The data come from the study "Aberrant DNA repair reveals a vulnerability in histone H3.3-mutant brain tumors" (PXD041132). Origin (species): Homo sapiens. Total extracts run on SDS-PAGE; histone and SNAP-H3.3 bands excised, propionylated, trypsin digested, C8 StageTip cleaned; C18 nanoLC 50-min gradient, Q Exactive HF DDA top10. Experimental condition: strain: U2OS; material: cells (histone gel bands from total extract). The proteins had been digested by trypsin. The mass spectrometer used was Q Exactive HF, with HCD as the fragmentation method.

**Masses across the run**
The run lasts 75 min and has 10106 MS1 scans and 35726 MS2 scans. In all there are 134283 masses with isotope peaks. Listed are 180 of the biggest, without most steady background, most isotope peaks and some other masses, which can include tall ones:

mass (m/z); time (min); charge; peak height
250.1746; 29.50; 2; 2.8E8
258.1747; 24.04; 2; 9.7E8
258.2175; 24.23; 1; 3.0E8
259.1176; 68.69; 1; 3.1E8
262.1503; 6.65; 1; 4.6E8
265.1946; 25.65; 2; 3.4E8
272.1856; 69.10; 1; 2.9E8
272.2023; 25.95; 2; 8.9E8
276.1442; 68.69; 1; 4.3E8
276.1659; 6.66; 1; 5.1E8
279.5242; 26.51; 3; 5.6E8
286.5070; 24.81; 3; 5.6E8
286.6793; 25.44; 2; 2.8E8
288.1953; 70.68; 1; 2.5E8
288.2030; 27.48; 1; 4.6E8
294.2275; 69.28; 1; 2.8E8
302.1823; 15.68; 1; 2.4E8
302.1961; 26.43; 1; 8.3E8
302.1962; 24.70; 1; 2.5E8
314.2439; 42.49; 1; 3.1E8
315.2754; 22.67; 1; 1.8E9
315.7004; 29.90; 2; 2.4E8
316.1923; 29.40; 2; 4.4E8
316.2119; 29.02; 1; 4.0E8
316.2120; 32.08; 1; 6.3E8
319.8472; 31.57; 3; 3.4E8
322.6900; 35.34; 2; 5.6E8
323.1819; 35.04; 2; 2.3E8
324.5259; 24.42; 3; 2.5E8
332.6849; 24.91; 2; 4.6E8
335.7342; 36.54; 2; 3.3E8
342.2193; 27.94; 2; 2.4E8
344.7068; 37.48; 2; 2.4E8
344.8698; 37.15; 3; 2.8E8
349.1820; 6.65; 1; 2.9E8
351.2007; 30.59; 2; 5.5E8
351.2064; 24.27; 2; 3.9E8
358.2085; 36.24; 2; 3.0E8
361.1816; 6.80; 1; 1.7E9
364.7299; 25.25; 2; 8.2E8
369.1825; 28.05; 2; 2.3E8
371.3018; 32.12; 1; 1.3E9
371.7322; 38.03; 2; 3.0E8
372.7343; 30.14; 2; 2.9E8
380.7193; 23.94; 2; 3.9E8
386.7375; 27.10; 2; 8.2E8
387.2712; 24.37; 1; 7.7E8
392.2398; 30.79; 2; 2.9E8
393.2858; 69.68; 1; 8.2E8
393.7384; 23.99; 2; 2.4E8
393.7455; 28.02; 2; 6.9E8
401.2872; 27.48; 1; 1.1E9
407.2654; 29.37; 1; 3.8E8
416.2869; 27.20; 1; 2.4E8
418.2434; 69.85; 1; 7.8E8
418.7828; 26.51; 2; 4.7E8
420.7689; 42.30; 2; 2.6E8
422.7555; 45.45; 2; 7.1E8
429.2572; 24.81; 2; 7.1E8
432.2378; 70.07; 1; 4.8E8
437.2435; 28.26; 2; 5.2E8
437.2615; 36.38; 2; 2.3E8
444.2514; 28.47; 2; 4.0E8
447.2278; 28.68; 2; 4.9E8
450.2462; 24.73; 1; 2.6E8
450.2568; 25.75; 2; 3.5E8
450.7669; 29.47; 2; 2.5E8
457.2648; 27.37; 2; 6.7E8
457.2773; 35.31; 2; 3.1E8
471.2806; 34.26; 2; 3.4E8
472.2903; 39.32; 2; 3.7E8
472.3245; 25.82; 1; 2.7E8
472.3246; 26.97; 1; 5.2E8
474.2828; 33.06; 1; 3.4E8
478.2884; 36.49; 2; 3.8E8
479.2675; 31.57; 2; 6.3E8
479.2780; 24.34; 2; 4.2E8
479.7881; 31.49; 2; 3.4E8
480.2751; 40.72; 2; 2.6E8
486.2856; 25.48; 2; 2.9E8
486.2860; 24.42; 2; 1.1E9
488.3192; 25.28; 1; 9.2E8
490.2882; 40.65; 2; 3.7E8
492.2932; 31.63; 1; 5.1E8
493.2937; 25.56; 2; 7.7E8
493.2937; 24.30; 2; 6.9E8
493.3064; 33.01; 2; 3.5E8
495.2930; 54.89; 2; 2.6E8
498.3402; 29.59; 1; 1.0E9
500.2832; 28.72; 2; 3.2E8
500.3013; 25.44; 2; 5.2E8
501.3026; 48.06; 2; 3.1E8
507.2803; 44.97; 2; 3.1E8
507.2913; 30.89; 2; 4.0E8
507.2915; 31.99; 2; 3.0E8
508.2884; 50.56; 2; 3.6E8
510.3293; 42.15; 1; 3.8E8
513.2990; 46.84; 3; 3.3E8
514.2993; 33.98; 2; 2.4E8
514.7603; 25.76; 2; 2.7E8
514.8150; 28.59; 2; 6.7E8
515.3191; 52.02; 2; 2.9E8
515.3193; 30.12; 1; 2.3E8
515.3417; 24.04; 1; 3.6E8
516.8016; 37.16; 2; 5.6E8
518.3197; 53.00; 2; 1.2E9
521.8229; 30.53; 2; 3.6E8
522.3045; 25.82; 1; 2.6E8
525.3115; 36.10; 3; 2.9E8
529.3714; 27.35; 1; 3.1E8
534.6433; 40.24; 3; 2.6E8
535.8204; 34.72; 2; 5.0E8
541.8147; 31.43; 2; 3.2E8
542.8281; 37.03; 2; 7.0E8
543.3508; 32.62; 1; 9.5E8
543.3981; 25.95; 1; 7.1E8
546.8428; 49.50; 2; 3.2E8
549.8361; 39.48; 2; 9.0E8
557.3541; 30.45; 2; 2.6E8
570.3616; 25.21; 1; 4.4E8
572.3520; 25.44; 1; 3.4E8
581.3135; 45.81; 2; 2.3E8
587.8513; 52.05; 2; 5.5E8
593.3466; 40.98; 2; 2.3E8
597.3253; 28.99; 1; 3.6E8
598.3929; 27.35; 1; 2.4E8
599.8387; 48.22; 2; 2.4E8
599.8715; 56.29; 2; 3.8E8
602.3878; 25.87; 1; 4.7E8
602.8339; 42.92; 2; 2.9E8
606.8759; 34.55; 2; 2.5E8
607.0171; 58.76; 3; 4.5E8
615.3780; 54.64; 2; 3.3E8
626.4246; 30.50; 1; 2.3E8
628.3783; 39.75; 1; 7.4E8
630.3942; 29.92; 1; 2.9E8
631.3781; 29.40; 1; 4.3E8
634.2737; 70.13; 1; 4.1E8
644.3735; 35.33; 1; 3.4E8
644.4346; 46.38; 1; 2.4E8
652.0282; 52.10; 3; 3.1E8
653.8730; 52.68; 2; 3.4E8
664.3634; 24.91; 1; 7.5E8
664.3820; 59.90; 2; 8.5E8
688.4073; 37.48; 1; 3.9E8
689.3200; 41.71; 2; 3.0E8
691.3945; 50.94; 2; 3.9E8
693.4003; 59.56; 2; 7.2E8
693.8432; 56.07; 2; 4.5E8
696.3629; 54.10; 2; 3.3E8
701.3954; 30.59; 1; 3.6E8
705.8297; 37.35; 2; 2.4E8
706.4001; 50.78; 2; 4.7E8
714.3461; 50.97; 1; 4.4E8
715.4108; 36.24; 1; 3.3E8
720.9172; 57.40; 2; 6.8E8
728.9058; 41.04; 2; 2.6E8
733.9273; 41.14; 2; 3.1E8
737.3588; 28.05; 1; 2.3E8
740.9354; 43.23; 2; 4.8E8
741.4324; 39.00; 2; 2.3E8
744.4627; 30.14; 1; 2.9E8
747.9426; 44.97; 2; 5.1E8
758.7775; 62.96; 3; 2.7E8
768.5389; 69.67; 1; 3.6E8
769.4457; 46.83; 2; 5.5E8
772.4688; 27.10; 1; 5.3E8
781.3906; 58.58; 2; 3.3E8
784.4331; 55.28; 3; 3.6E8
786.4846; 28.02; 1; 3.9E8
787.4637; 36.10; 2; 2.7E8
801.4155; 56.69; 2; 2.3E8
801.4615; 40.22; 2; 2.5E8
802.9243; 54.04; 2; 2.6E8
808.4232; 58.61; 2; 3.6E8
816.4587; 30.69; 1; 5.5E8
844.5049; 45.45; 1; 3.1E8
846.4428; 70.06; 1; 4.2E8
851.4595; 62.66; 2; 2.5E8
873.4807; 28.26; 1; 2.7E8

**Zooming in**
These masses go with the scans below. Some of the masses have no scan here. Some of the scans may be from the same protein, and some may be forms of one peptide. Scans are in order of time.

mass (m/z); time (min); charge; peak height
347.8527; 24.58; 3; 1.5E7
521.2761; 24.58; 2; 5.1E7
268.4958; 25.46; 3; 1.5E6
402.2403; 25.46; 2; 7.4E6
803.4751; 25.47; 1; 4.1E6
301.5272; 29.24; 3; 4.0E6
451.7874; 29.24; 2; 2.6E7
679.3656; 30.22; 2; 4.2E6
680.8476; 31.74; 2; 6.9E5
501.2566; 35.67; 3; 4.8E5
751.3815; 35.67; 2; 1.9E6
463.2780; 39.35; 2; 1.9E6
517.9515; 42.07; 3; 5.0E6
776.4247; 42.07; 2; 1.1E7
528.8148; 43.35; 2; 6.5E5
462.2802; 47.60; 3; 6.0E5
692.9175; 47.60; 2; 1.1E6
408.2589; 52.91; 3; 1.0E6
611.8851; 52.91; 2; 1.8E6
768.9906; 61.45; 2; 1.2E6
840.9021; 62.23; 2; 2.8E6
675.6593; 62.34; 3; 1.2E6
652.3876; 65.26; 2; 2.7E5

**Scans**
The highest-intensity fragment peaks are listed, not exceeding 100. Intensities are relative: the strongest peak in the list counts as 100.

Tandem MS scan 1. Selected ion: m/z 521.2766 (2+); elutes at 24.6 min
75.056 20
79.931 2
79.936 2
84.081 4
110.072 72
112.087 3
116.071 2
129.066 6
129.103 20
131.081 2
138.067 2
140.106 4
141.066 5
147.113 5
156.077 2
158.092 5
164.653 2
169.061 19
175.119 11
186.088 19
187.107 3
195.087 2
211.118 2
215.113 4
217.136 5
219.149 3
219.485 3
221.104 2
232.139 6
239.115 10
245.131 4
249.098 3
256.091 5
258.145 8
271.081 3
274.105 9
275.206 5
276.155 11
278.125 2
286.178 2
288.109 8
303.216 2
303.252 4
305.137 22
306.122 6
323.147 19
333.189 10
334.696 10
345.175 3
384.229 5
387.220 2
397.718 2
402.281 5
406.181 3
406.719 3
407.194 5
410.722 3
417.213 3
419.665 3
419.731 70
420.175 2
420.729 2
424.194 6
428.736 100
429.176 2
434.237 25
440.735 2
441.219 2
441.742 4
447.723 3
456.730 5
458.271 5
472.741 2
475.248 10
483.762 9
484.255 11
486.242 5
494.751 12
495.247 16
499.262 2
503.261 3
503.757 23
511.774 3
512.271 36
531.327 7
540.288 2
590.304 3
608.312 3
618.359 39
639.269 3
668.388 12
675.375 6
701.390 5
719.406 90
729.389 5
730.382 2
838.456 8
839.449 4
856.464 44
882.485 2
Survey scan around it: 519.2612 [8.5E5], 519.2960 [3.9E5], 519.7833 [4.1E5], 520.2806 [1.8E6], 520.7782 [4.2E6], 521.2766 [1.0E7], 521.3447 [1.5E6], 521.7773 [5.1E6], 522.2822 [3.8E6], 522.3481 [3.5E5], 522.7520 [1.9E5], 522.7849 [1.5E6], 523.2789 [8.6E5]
Assignment: GQHTK[Propionyl]TTGR
Probability: 90%
Peak annotations:
428.74  y7++
719.41  y6
110.07  imm(H)
419.73  y7-H2O++
856.46  y7
618.36  y5
512.27  p-H2O++
434.24  y4
305.14  b3-H2O
169.06  b2-NH3
323.15  b3
186.09  b2
175.12  y1
484.26  y8-NH3++
333.19  y3
239.12  HT internal
483.76  y8-H2O++
838.46  y7-H2O
424.19  b4
232.14  y2
306.12  b3-NH3
158.09  a2
701.39  y6-H2O
215.11  y2-NH3
112.09  imm(R-NH3)
417.21  y4-NH3
590.30  b5-H2O
608.31  b5
406.18  b4-H2O
221.10  HT-H2O internal
211.12  HT-CO internal
286.18  TK[Propionyl] internal

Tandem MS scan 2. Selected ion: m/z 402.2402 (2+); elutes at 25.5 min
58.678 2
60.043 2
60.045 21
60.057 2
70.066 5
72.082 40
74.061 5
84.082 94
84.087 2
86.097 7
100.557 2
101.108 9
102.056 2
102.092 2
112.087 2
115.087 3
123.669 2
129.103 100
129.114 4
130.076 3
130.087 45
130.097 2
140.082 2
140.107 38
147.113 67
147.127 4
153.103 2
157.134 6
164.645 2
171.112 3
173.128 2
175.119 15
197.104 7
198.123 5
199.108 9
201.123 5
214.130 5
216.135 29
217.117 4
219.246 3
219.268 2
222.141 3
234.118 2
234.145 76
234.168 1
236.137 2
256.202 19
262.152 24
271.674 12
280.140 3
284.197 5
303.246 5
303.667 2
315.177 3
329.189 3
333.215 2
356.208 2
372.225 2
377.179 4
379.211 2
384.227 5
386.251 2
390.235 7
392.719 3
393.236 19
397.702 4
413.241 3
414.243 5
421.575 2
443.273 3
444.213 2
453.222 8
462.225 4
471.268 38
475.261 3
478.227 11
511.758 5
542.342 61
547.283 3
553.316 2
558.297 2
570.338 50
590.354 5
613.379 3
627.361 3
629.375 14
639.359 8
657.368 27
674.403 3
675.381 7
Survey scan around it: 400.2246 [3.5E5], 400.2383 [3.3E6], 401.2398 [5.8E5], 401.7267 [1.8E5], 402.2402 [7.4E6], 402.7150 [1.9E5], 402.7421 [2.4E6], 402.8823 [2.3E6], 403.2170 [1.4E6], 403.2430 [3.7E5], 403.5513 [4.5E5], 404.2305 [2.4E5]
Assignment: GRTVGVSK
Probability: 99%
Peak annotations:
129.10  y1-H2O
84.08  imm(K-NH3)
234.15  y2
147.11  y1
542.34  a6
570.34  b6
130.09  y1-NH3
72.08  imm(V)
471.27  b5
216.14  y2-H2O
657.37  b7
60.05  imm(S)
393.24  p-H2O++
629.38  a7
101.11  imm(K)
639.36  b7-H2O
197.10  b2-NH3
390.24  y4
214.13  b2
414.24  b4
74.06  imm(T)
201.12  TV internal
590.35  y6
129.11  imm(R)
217.12  y2-NH3
329.19  b7++
443.27  a5
315.18  b3
112.09  imm(R-NH3)
173.13  TV-CO internal
386.25  a4
553.32  b6-NH3
372.23  y4-H2O
236.14  b5++
333.22  y3

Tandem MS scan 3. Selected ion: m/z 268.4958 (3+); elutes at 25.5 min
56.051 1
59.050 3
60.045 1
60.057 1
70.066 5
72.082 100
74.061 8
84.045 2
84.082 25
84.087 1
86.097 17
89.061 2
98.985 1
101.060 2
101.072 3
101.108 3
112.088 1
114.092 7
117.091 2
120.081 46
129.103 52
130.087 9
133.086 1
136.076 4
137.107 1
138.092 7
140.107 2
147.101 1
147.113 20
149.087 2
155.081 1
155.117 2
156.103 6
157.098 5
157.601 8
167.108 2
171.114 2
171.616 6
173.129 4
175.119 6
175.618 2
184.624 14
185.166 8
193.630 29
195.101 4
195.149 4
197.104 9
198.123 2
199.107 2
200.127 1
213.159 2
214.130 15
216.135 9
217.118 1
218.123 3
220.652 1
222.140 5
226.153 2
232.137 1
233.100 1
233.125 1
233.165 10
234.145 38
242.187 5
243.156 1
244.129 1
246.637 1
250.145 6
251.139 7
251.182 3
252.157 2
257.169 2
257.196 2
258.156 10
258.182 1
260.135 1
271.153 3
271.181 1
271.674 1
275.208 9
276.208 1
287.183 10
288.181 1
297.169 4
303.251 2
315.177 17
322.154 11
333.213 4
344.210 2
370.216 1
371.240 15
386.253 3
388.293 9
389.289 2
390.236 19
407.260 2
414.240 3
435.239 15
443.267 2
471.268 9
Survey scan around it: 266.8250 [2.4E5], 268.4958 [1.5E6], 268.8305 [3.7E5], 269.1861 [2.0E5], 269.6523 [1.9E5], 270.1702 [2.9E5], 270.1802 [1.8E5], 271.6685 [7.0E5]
Same neutral mass as scan 2, in a different charge state and at about the same time. The peaks in common include that scan's b2, b3, b5, y1, y2, y3 and y4.
Assignment: GRTVGVSK
Probability: 98%
Peak annotations:
72.08  imm(V)
129.10  y1-H2O
234.15  y2
84.08  imm(K-NH3)
147.11  y1
390.24  y4
315.18  b3
214.13  b2
287.18  a3
130.09  y1-NH3
197.10  b2-NH3
471.27  b5
216.14  y2-H2O
74.06  y1++
297.17  b3-H2O
333.21  y3
101.11  imm(K)
167.11  y3++
149.09  b3-H2O++
217.12  y2-NH3
60.05  imm(S)
112.09  imm(R-NH3)
244.13  GVS internal

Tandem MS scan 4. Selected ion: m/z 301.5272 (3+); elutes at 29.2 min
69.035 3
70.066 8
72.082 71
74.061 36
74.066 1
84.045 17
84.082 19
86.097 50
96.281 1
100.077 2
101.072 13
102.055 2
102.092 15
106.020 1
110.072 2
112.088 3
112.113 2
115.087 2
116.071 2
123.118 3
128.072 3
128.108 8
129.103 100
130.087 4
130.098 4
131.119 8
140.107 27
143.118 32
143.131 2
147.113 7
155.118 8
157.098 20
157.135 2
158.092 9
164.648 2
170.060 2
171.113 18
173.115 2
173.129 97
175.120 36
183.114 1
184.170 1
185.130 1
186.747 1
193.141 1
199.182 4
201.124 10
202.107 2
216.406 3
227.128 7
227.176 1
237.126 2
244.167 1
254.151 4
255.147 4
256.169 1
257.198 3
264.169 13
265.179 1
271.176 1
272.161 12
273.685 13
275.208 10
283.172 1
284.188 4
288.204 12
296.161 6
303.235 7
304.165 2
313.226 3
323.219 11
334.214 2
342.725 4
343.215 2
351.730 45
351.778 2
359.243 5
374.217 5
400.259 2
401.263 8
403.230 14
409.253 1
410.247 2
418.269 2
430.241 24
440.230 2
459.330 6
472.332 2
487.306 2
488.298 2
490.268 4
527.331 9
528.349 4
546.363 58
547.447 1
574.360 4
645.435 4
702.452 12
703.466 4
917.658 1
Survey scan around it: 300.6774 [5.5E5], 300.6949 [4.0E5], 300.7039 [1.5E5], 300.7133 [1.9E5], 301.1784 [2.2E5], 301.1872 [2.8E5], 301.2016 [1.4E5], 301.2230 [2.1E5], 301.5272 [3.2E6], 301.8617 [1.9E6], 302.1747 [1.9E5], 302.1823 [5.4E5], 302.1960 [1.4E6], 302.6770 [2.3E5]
Assignment: TVGVSK[Propionyl]KK
Probability: 90%
Peak annotations:
129.10  y1-H2O
173.13  a2
72.08  imm(V)
546.36  y4
351.73  y6++
74.06  y1++
84.08  imm(K-NH3)
273.69  y4++
702.45  y6
323.22  y5++
201.12  b2
275.21  y2
401.26  y7++
147.11  y1
459.33  y3
528.35  y4-H2O
130.09  y1-NH3
342.73  y6-H2O++
645.44  y5
257.20  y2-H2O
400.26  SK[Propionyl]K internal
343.22  y6-NH3++
183.11  b2-H2O

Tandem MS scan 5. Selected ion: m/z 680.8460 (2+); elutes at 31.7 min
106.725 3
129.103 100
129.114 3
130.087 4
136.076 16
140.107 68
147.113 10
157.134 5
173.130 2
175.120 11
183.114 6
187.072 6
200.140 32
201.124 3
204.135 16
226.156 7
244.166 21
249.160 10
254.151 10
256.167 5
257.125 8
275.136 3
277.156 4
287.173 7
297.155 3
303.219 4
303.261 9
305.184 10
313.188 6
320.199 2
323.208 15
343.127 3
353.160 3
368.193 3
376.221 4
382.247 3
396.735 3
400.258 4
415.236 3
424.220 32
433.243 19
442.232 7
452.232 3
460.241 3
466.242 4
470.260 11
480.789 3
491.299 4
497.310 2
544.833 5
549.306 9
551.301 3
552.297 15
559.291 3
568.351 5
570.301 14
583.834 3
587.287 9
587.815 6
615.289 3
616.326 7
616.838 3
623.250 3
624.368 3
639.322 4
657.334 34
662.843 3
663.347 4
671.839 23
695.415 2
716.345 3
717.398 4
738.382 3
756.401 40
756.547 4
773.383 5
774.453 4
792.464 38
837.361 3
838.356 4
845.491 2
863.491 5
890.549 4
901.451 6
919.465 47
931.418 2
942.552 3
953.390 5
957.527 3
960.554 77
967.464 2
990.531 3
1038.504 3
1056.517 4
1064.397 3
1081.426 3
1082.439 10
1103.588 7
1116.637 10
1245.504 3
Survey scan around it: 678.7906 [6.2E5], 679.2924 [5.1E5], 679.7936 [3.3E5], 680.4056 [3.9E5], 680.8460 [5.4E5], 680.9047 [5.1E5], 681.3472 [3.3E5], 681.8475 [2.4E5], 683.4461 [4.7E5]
Assignment: EGAK[Propionyl]YVSHGATGK
Probability: 90%
Peak annotations:
129.10  y1-H2O
919.47  y9
756.40  y8
657.33  y7
424.22  b4-H2O
671.84  p-H2O++
433.24  y5
204.14  y2
136.08  imm(Y)
552.30  y10++
570.30  y6
147.11  y1
305.18  y3
587.29  b5-H2O
442.23  b4
287.17  y3-H2O
616.33  y12++
1103.59  y10
187.07  b2
313.19  GAK[Propionyl] internal
587.82  y11++
901.45  y9-H2O
773.38  b7-H2O
130.09  y1-NH3
376.22  y4
639.32  y7-H2O
1056.52  b10
353.16  SHGA internal
1038.50  b10-H2O
738.38  y8-H2O
460.24  y9++
415.24  y5-H2O
967.46  b9-H2O

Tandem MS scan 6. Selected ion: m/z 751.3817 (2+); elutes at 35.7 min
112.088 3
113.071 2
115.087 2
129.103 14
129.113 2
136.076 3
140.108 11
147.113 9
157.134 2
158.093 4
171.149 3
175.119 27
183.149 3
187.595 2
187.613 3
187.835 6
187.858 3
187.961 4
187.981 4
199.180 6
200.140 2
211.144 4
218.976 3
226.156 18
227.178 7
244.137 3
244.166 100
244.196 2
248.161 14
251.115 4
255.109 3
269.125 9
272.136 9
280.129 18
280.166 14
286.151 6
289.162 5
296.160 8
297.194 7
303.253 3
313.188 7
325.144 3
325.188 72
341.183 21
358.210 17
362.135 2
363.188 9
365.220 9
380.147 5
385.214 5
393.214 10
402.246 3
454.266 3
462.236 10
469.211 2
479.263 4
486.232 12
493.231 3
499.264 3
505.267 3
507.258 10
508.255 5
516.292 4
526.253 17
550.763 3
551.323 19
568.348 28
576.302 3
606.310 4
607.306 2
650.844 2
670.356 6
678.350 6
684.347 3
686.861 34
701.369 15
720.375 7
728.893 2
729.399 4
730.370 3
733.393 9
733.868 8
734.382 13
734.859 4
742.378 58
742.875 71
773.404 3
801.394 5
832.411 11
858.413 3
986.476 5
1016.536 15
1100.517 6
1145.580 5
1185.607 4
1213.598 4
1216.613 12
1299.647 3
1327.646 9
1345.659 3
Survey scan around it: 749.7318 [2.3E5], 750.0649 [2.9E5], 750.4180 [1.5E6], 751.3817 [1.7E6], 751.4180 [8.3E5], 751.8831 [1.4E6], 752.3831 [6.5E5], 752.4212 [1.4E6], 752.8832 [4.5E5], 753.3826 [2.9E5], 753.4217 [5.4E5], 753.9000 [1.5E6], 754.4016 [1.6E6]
Assignment: ERAEK[Propionyl]MGQNLNR
Probability: 90%
Peak annotations:
742.88  p-NH3++
742.38  p-H2O++
686.86  y11++
175.12  y1
701.37  y6
1016.54  y8
486.23  b4
1216.61  y10
832.41  y7
269.13  b2-NH3
272.14  y2-NH3
1327.65  b11
670.36  b5
1100.52  b9
678.35  y11-NH3++
286.15  b2
801.39  b6
986.48  b8
289.16  y2
1145.58  y9
516.29  y4
1185.61  a10
1213.60  b10
158.09  y1-NH3
684.35  y6-NH3
1299.65  a11
402.25  y3
112.09  imm(R-NH3)
499.26  y4-NH3
773.40  a6
858.41  b7
550.76  b9++
607.31  b10++
469.21  b4-NH3
129.11  imm(R)

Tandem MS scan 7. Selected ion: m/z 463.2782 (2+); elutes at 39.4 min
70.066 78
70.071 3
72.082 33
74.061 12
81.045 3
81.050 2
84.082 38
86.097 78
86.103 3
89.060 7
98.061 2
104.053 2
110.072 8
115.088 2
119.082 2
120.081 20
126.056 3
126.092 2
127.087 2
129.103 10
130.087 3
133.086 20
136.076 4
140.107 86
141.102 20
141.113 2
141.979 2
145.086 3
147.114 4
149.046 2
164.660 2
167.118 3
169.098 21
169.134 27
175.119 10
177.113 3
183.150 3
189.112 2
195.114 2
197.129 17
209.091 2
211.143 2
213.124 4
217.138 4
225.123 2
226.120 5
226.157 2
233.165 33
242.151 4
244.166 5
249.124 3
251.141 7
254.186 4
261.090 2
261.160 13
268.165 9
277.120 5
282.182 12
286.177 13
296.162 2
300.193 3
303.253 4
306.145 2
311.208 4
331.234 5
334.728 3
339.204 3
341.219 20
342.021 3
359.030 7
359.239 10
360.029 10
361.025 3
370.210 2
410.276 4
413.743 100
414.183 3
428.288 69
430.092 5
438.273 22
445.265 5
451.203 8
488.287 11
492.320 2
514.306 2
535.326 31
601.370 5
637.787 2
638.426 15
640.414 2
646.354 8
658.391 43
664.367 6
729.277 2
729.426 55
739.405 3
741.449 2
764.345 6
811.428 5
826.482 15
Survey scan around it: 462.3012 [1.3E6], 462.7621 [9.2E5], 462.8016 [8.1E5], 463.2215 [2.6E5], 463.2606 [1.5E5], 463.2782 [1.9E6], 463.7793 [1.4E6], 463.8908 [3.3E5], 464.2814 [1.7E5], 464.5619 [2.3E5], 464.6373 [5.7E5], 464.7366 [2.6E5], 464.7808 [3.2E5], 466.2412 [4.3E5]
Assignment: VPAGLEK[Propionyl]R
Probability: 90%
Peak annotations:
413.74  y7++
86.10  imm(L/I)
70.07  imm(P)
729.43  y6
658.39  y5
72.08  imm(V)
169.13  a2
438.27  b5
169.10  PA internal
141.10  PA-CO internal
197.13  b2
826.48  y7
488.29  y3
359.24  y2
175.12  y1
268.17  b3
601.37  y4
226.12  PAG internal
242.15  AGL internal
410.28  a5
339.20  PAGL internal

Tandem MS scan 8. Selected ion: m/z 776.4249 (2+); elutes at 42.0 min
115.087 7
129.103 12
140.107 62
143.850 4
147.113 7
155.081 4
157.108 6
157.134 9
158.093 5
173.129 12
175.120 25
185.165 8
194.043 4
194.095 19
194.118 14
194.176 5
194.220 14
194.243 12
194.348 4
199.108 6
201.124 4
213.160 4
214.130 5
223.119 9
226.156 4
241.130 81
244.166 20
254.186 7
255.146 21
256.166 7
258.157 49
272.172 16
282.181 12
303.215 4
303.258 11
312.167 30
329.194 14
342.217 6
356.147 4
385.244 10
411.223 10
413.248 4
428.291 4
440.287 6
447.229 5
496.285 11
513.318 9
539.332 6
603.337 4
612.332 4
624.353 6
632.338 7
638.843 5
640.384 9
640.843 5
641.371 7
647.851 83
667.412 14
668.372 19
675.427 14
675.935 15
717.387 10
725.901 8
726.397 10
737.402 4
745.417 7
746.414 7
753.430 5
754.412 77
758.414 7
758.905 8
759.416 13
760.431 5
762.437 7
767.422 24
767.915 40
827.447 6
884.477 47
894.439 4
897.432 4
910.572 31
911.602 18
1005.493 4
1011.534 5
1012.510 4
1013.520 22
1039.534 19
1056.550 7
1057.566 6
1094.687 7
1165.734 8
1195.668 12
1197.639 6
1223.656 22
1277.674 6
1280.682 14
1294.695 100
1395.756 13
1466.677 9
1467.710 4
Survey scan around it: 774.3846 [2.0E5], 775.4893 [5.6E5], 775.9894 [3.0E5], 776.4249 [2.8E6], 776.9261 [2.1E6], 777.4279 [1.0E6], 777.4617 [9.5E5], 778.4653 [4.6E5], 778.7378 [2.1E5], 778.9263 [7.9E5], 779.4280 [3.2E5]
Assignment: TRPK[Propionyl]EGWQK[Propionyl]GPR
Probability: 90%
Peak annotations:
1294.70  y10
647.85  y10++
241.13  b2-NH3
258.16  b2
884.48  y7
767.92  p-NH3++
312.17  y3-NH3
175.12  y1
767.42  p-H2O++
1013.52  y8
1223.66  b9
255.15  y2-NH3
668.37  b5
1039.53  b8
272.17  y2
329.19  y3
1280.68  b10
282.18  PK[Propionyl] internal
1195.67  a9
496.29  y4-NH3
411.22  PK[Propionyl]E internal
717.39  y11-NH3++
726.40  y11++ M+1
640.38  a5
513.32  y4
725.90  y11++
641.37  y5
254.19  PK[Propionyl]-CO internal
1197.64  y9
624.35  y5-NH3
539.33  b4
827.45  y6
157.11  y1-H2O
1277.67  y10-NH3
638.84  y10-H2O++
158.09  y1-NH3
640.84  b10++
1011.53  a8
612.33  b9++
155.08  GP internal

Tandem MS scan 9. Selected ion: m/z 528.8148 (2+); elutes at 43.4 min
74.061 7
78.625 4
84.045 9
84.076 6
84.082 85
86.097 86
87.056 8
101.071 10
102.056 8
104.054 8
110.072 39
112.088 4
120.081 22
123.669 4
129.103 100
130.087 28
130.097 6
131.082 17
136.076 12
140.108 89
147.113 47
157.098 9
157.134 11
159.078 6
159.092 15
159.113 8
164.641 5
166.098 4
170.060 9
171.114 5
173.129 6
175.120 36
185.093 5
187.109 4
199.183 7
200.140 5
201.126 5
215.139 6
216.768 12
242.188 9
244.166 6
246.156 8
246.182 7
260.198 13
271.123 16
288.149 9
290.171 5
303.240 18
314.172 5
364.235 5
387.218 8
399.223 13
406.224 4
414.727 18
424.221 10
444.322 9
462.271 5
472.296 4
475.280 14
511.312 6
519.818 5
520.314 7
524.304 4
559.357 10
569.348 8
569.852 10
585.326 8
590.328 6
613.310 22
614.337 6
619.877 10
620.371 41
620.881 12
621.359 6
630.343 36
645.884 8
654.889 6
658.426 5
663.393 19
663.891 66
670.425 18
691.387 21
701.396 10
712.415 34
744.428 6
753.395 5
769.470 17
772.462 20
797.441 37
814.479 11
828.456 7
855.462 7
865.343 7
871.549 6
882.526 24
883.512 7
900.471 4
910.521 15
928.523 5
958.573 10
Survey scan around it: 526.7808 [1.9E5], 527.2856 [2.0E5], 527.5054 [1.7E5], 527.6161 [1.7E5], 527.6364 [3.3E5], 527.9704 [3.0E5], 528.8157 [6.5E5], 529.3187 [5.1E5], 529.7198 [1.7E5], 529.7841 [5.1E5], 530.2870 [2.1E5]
Assignment: MRVPEK[Propionyl]LK
Probability: 90%
Peak annotations:
129.10  y1-H2O
86.10  imm(L/I)
84.08  imm(K-NH3)
147.11  y1
797.44  b6
130.09  y1-NH3
882.53  a7
613.31  b5
670.43  y5
769.47  y6
271.12  b2-NH3
910.52  b7
399.22  b6++
260.20  y2
242.19  y2-H2O
288.15  b2
84.05  imm(E-H2O)
444.32  y3
104.05  imm(M)
102.06  imm(E)
387.22  b3
519.82  p-H2O++
112.09  imm(R-NH3)

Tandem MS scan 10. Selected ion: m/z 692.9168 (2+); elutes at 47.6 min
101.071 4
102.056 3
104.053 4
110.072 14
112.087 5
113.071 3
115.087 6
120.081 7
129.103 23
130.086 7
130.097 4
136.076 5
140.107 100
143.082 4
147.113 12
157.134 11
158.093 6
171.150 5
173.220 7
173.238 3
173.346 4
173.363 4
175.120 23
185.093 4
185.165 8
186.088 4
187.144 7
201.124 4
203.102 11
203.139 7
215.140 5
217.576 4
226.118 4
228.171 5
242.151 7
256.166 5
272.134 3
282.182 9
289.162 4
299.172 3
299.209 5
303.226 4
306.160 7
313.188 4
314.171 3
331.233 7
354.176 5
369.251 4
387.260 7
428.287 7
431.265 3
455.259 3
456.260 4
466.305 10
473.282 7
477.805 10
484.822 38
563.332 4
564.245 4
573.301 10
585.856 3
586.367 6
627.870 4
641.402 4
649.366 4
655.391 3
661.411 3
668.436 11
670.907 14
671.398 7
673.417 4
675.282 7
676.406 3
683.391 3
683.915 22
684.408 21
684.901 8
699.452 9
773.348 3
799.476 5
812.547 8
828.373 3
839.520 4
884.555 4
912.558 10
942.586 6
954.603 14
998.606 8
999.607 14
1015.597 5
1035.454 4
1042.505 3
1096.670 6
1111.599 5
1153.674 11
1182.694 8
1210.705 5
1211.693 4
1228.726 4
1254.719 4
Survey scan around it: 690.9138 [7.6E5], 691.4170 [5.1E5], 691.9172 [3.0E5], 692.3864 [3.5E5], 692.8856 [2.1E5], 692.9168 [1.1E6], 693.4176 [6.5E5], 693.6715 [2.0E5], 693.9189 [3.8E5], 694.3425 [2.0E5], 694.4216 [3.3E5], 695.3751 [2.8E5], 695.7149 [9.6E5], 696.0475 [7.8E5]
Assignment: ITSDRLLIK[Propionyl]GGR
Probability: 90%
Peak annotations:
484.82  y8++
175.12  y1
683.92  p-H2O++
684.41  p-NH3++
1153.67  b10
573.30  b5
912.56  b8
699.45  y6
812.55  y7
473.28  y4
187.14  a2
158.09  y1-NH3
586.37  y5
1096.67  b9
215.14  b2
799.48  b7
1210.71  b11
112.09  imm(R-NH3)
627.87  y11-NH3++
289.16  y3
456.26  y4-NH3
1254.72  y11-NH3
884.56  a8
272.13  y3-NH3
299.17  K[Propionyl]GG internal
585.86  y10++

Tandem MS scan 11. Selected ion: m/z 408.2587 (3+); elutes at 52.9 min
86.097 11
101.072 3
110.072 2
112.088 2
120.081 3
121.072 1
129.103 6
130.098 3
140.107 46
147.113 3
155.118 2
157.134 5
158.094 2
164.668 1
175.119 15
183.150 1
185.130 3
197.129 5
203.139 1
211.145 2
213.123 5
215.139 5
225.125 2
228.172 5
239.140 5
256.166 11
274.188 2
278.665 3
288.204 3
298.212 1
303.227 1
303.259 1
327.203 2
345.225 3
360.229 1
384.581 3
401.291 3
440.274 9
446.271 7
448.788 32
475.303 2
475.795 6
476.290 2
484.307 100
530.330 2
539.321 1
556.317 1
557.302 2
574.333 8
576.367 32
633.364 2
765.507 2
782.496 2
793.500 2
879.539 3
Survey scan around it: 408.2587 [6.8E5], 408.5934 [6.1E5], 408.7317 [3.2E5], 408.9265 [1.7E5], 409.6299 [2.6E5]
Assignment: AK[Propionyl]APLRELLR
Probability: 90%
Peak annotations:
484.31  y8++
448.79  y7++
576.37  y9++
175.12  y1
256.17  b2
86.10  imm(L/I)
440.27  y7-NH3++
475.80  y8-NH3++
239.14  b2-NH3
228.17  a2
879.54  y7-NH3
401.29  y3
384.58  y9+++
288.20  y2
782.50  y6-NH3
327.20  b3
211.15  PL internal
112.09  imm(R-NH3)
530.33  y4
158.09  y1-NH3
475.30  y8-H2O++
183.15  PL-CO internal

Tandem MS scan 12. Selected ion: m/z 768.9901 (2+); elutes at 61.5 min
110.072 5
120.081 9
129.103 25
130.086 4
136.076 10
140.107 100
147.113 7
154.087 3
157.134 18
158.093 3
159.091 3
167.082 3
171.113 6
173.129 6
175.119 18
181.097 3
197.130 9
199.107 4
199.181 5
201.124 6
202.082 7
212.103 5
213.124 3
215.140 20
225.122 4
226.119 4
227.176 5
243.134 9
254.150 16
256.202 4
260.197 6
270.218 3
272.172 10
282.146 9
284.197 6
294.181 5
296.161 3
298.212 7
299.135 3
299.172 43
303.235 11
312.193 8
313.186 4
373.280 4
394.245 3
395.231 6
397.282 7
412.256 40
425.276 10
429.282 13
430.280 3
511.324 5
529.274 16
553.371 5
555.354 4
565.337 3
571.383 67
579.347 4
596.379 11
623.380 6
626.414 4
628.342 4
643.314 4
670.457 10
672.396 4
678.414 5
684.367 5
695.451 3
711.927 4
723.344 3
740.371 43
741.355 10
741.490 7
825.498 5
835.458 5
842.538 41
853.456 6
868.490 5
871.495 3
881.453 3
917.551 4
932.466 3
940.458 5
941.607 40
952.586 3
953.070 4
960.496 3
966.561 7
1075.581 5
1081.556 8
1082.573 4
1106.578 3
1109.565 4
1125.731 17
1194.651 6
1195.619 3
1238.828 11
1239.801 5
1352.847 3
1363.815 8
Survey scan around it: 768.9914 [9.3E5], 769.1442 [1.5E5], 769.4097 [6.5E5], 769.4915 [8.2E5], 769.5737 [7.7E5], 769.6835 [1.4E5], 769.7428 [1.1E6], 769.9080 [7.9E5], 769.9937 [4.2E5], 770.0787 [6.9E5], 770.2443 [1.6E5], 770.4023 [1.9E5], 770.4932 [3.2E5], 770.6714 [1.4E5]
Assignment: K[Propionyl]NLK[Propionyl]VTAVPTLLK
Probability: 90%
Peak annotations:
571.38  y5
299.17  b2
842.54  y8
412.26  b3
941.61  y9
129.10  y1-H2O
157.13  a1
1125.73  y10
1238.83  y11
596.38  b4
670.46  y6
425.28  PTLL internal
282.15  b2-NH3
312.19  PTL internal
147.11  y1
397.28  LK[Propionyl]V internal
741.49  y7
260.20  y2
395.23  b3-NH3
294.18  PTL-H2O internal
511.32  NLK[Propionyl]V internal
678.41  b5-NH3
553.37  y5-H2O
373.28  y3
130.09  y1-NH3
579.35  b4-NH3
394.25  b3-H2O
695.45  b5
1352.85  y12

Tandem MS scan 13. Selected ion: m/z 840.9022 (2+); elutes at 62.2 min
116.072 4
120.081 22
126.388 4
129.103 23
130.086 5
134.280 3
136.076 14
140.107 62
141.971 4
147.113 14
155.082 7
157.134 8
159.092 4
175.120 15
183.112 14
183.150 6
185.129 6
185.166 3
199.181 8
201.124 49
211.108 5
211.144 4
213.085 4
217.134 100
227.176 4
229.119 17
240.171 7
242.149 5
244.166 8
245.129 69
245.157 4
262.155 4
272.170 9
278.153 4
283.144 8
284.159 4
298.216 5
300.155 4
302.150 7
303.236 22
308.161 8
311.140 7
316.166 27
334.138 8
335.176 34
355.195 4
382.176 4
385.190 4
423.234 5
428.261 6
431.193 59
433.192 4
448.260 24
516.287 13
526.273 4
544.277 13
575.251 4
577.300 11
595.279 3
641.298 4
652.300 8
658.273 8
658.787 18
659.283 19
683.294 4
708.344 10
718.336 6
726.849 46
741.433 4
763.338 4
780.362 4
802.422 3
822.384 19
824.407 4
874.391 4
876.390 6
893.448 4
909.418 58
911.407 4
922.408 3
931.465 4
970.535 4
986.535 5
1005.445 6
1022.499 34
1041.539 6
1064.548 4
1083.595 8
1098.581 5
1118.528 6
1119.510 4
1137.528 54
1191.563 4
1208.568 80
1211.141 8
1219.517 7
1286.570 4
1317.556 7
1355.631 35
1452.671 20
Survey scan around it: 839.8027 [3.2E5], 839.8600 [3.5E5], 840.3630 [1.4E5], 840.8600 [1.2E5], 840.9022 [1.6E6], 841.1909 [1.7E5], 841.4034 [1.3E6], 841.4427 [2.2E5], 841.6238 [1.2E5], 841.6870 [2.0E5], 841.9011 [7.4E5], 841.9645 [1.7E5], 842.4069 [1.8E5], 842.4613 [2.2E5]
Assignment: EVPFADLSNMEIGMK
Probability: 99%
Peak annotations:
217.13  PF-CO internal
1208.57  y11
245.13  PF internal
431.19  PFAD internal
909.42  y8
1137.53  y10
201.12  a2
726.85  y13++
1355.63  y12
335.18  y3
1022.50  y9
316.17  PFA internal
448.26  y4
129.10  y1-H2O
120.08  imm(F)
822.38  y7
229.12  b2
147.11  y1
544.28  b5
577.30  y5
708.34  y6
308.16  b3-H2O
334.14  FAD internal
718.34  y13-NH3++
211.11  b2-H2O
130.09  y1-NH3
1119.51  y10-H2O
641.30  b6-H2O
278.15  y2
300.16  ADL internal

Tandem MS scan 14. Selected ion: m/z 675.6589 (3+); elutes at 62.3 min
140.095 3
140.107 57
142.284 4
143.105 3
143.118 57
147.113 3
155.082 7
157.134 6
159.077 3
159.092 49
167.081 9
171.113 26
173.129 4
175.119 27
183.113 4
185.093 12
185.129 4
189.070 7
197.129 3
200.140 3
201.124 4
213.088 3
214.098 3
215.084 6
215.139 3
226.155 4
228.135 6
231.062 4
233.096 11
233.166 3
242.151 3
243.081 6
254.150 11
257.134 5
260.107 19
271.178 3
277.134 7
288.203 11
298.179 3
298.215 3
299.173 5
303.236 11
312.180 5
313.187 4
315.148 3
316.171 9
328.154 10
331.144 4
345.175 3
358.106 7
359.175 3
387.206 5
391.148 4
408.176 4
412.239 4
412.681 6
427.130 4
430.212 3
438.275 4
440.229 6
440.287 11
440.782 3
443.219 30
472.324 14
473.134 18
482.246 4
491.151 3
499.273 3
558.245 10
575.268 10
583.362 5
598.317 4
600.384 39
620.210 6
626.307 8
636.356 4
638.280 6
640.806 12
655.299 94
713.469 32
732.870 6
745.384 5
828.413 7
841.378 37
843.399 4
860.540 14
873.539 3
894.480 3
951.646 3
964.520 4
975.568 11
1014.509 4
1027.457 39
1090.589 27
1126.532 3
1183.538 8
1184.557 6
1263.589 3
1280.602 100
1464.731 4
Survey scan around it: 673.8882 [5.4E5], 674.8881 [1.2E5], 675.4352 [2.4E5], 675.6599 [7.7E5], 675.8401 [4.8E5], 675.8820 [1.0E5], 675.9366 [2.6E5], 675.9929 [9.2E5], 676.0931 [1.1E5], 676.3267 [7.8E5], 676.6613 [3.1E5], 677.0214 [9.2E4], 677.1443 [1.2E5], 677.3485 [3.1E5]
Assignment: AVMGAMK[Propionyl]PGVWWPDMHR
Probability: 90%
Peak annotations:
1280.60  y10
655.30  y5
143.12  a2
159.09  imm(W)
1027.46  y7
841.38  y6
443.22  y3
175.12  y1
171.11  b2
260.11  MGA internal
185.09  PD-CO internal
640.81  y10++
254.15  PGV internal
558.25  y4
328.15  y5++
316.17  MK[Propionyl] internal
626.31  PGVWW internal
1183.54  y9
155.08  PG internal
189.07  MG internal
440.23  PGVW internal
412.68  y6-NH3++
732.87  y11++
312.18  y2
387.21  AMK[Propionyl] internal
1464.73  y11
438.28  K[Propionyl]PGV internal
391.15  MGAM internal
1126.53  y8
359.18  b4
430.21  b5
213.09  PD internal

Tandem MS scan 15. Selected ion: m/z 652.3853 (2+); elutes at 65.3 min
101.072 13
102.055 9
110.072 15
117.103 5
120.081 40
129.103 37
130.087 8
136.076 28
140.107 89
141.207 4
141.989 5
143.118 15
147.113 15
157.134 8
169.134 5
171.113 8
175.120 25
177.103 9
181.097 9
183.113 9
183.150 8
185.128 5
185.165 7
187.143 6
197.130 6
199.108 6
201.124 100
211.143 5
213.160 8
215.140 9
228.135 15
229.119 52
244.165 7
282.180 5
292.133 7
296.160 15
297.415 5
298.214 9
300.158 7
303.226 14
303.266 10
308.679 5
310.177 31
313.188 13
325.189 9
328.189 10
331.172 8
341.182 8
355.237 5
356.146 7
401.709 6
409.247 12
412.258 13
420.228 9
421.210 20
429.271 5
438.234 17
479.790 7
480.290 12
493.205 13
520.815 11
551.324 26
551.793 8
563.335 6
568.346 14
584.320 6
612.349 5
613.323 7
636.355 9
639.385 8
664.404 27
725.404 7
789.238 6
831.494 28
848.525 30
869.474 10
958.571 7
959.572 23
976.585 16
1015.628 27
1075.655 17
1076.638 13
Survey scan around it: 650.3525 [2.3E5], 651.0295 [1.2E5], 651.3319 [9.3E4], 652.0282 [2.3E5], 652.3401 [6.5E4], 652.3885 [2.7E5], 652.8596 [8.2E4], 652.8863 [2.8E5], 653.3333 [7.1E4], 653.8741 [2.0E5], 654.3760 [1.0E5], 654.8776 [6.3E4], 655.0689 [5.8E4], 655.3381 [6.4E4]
Assignment: DIVQK[Propionyl]LLQYK
Probability: 90%
Peak annotations:
201.12  a2
229.12  b2
129.10  y1-H2O
310.18  y2
848.53  y6
831.49  y6-NH3
136.08  imm(Y)
664.40  y5
551.32  y4
421.21  y3-NH3
1075.66  y8
438.23  y3
976.59  y7
147.11  y1
101.07  imm(Q)
412.26  VQK[Propionyl] internal
328.19  b3
420.23  y3-H2O
130.09  y1-NH3
355.24  LLQ internal

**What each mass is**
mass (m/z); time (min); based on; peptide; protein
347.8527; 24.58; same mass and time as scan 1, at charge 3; GQHTK[Propionyl]TTGR; RPS18
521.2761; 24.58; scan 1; GQHTK[Propionyl]TTGR; RPS18
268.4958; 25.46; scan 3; GRTVGVSK; RPS18
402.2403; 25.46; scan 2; GRTVGVSK; RPS18
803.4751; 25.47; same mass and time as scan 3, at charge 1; GRTVGVSK; RPS18
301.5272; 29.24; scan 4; TVGVSK[Propionyl]KK; RPS18
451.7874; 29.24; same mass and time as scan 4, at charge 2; TVGVSK[Propionyl]KK; RPS18
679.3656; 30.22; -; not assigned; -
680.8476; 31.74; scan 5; EGAK[Propionyl]YVSHGATGK; ASS1
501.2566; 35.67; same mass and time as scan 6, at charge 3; ERAEK[Propionyl]MGQNLNR; ILK
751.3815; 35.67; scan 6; ERAEK[Propionyl]MGQNLNR; ILK
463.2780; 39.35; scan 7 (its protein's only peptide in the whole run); VPAGLEK[Propionyl]R; DDT (or a close relative) (rests on one peptide)
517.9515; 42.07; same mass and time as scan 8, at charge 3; TRPK[Propionyl]EGWQK[Propionyl]GPR; DAZAP1
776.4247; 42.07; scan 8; TRPK[Propionyl]EGWQK[Propionyl]GPR; DAZAP1
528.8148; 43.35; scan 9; MRVPEK[Propionyl]LK; MFF
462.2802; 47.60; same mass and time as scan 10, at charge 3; ITSDRLLIK[Propionyl]GGR; DPYSL3 (or a close relative)
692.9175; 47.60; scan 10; ITSDRLLIK[Propionyl]GGR; DPYSL3 (or a close relative)
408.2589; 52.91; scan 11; AK[Propionyl]APLRELLR; ILK
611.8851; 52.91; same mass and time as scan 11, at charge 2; AK[Propionyl]APLRELLR; ILK
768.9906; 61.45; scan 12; K[Propionyl]NLK[Propionyl]VTAVPTLLK; TXNDC17
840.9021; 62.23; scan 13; EVPFADLSNMEIGMK; ILK
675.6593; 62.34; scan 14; AVMGAMK[Propionyl]PGVWWPDMHR; PEPD
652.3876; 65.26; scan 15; DIVQK[Propionyl]LLQYK; ILK

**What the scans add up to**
- Scans 1, 2, 3 and 4: 3 peptides of Small ribosomal subunit protein uS13 (RPS18, P62269). These scans cover residues 133-141 and 143-152 of its 152 residues.
- Scans 6, 11, 13 and 15: 4 peptides of Scaffold protein ILK (ILK, Q13418). These scans cover residues 81-90, 140-161 and 389-403 of its 452 residues.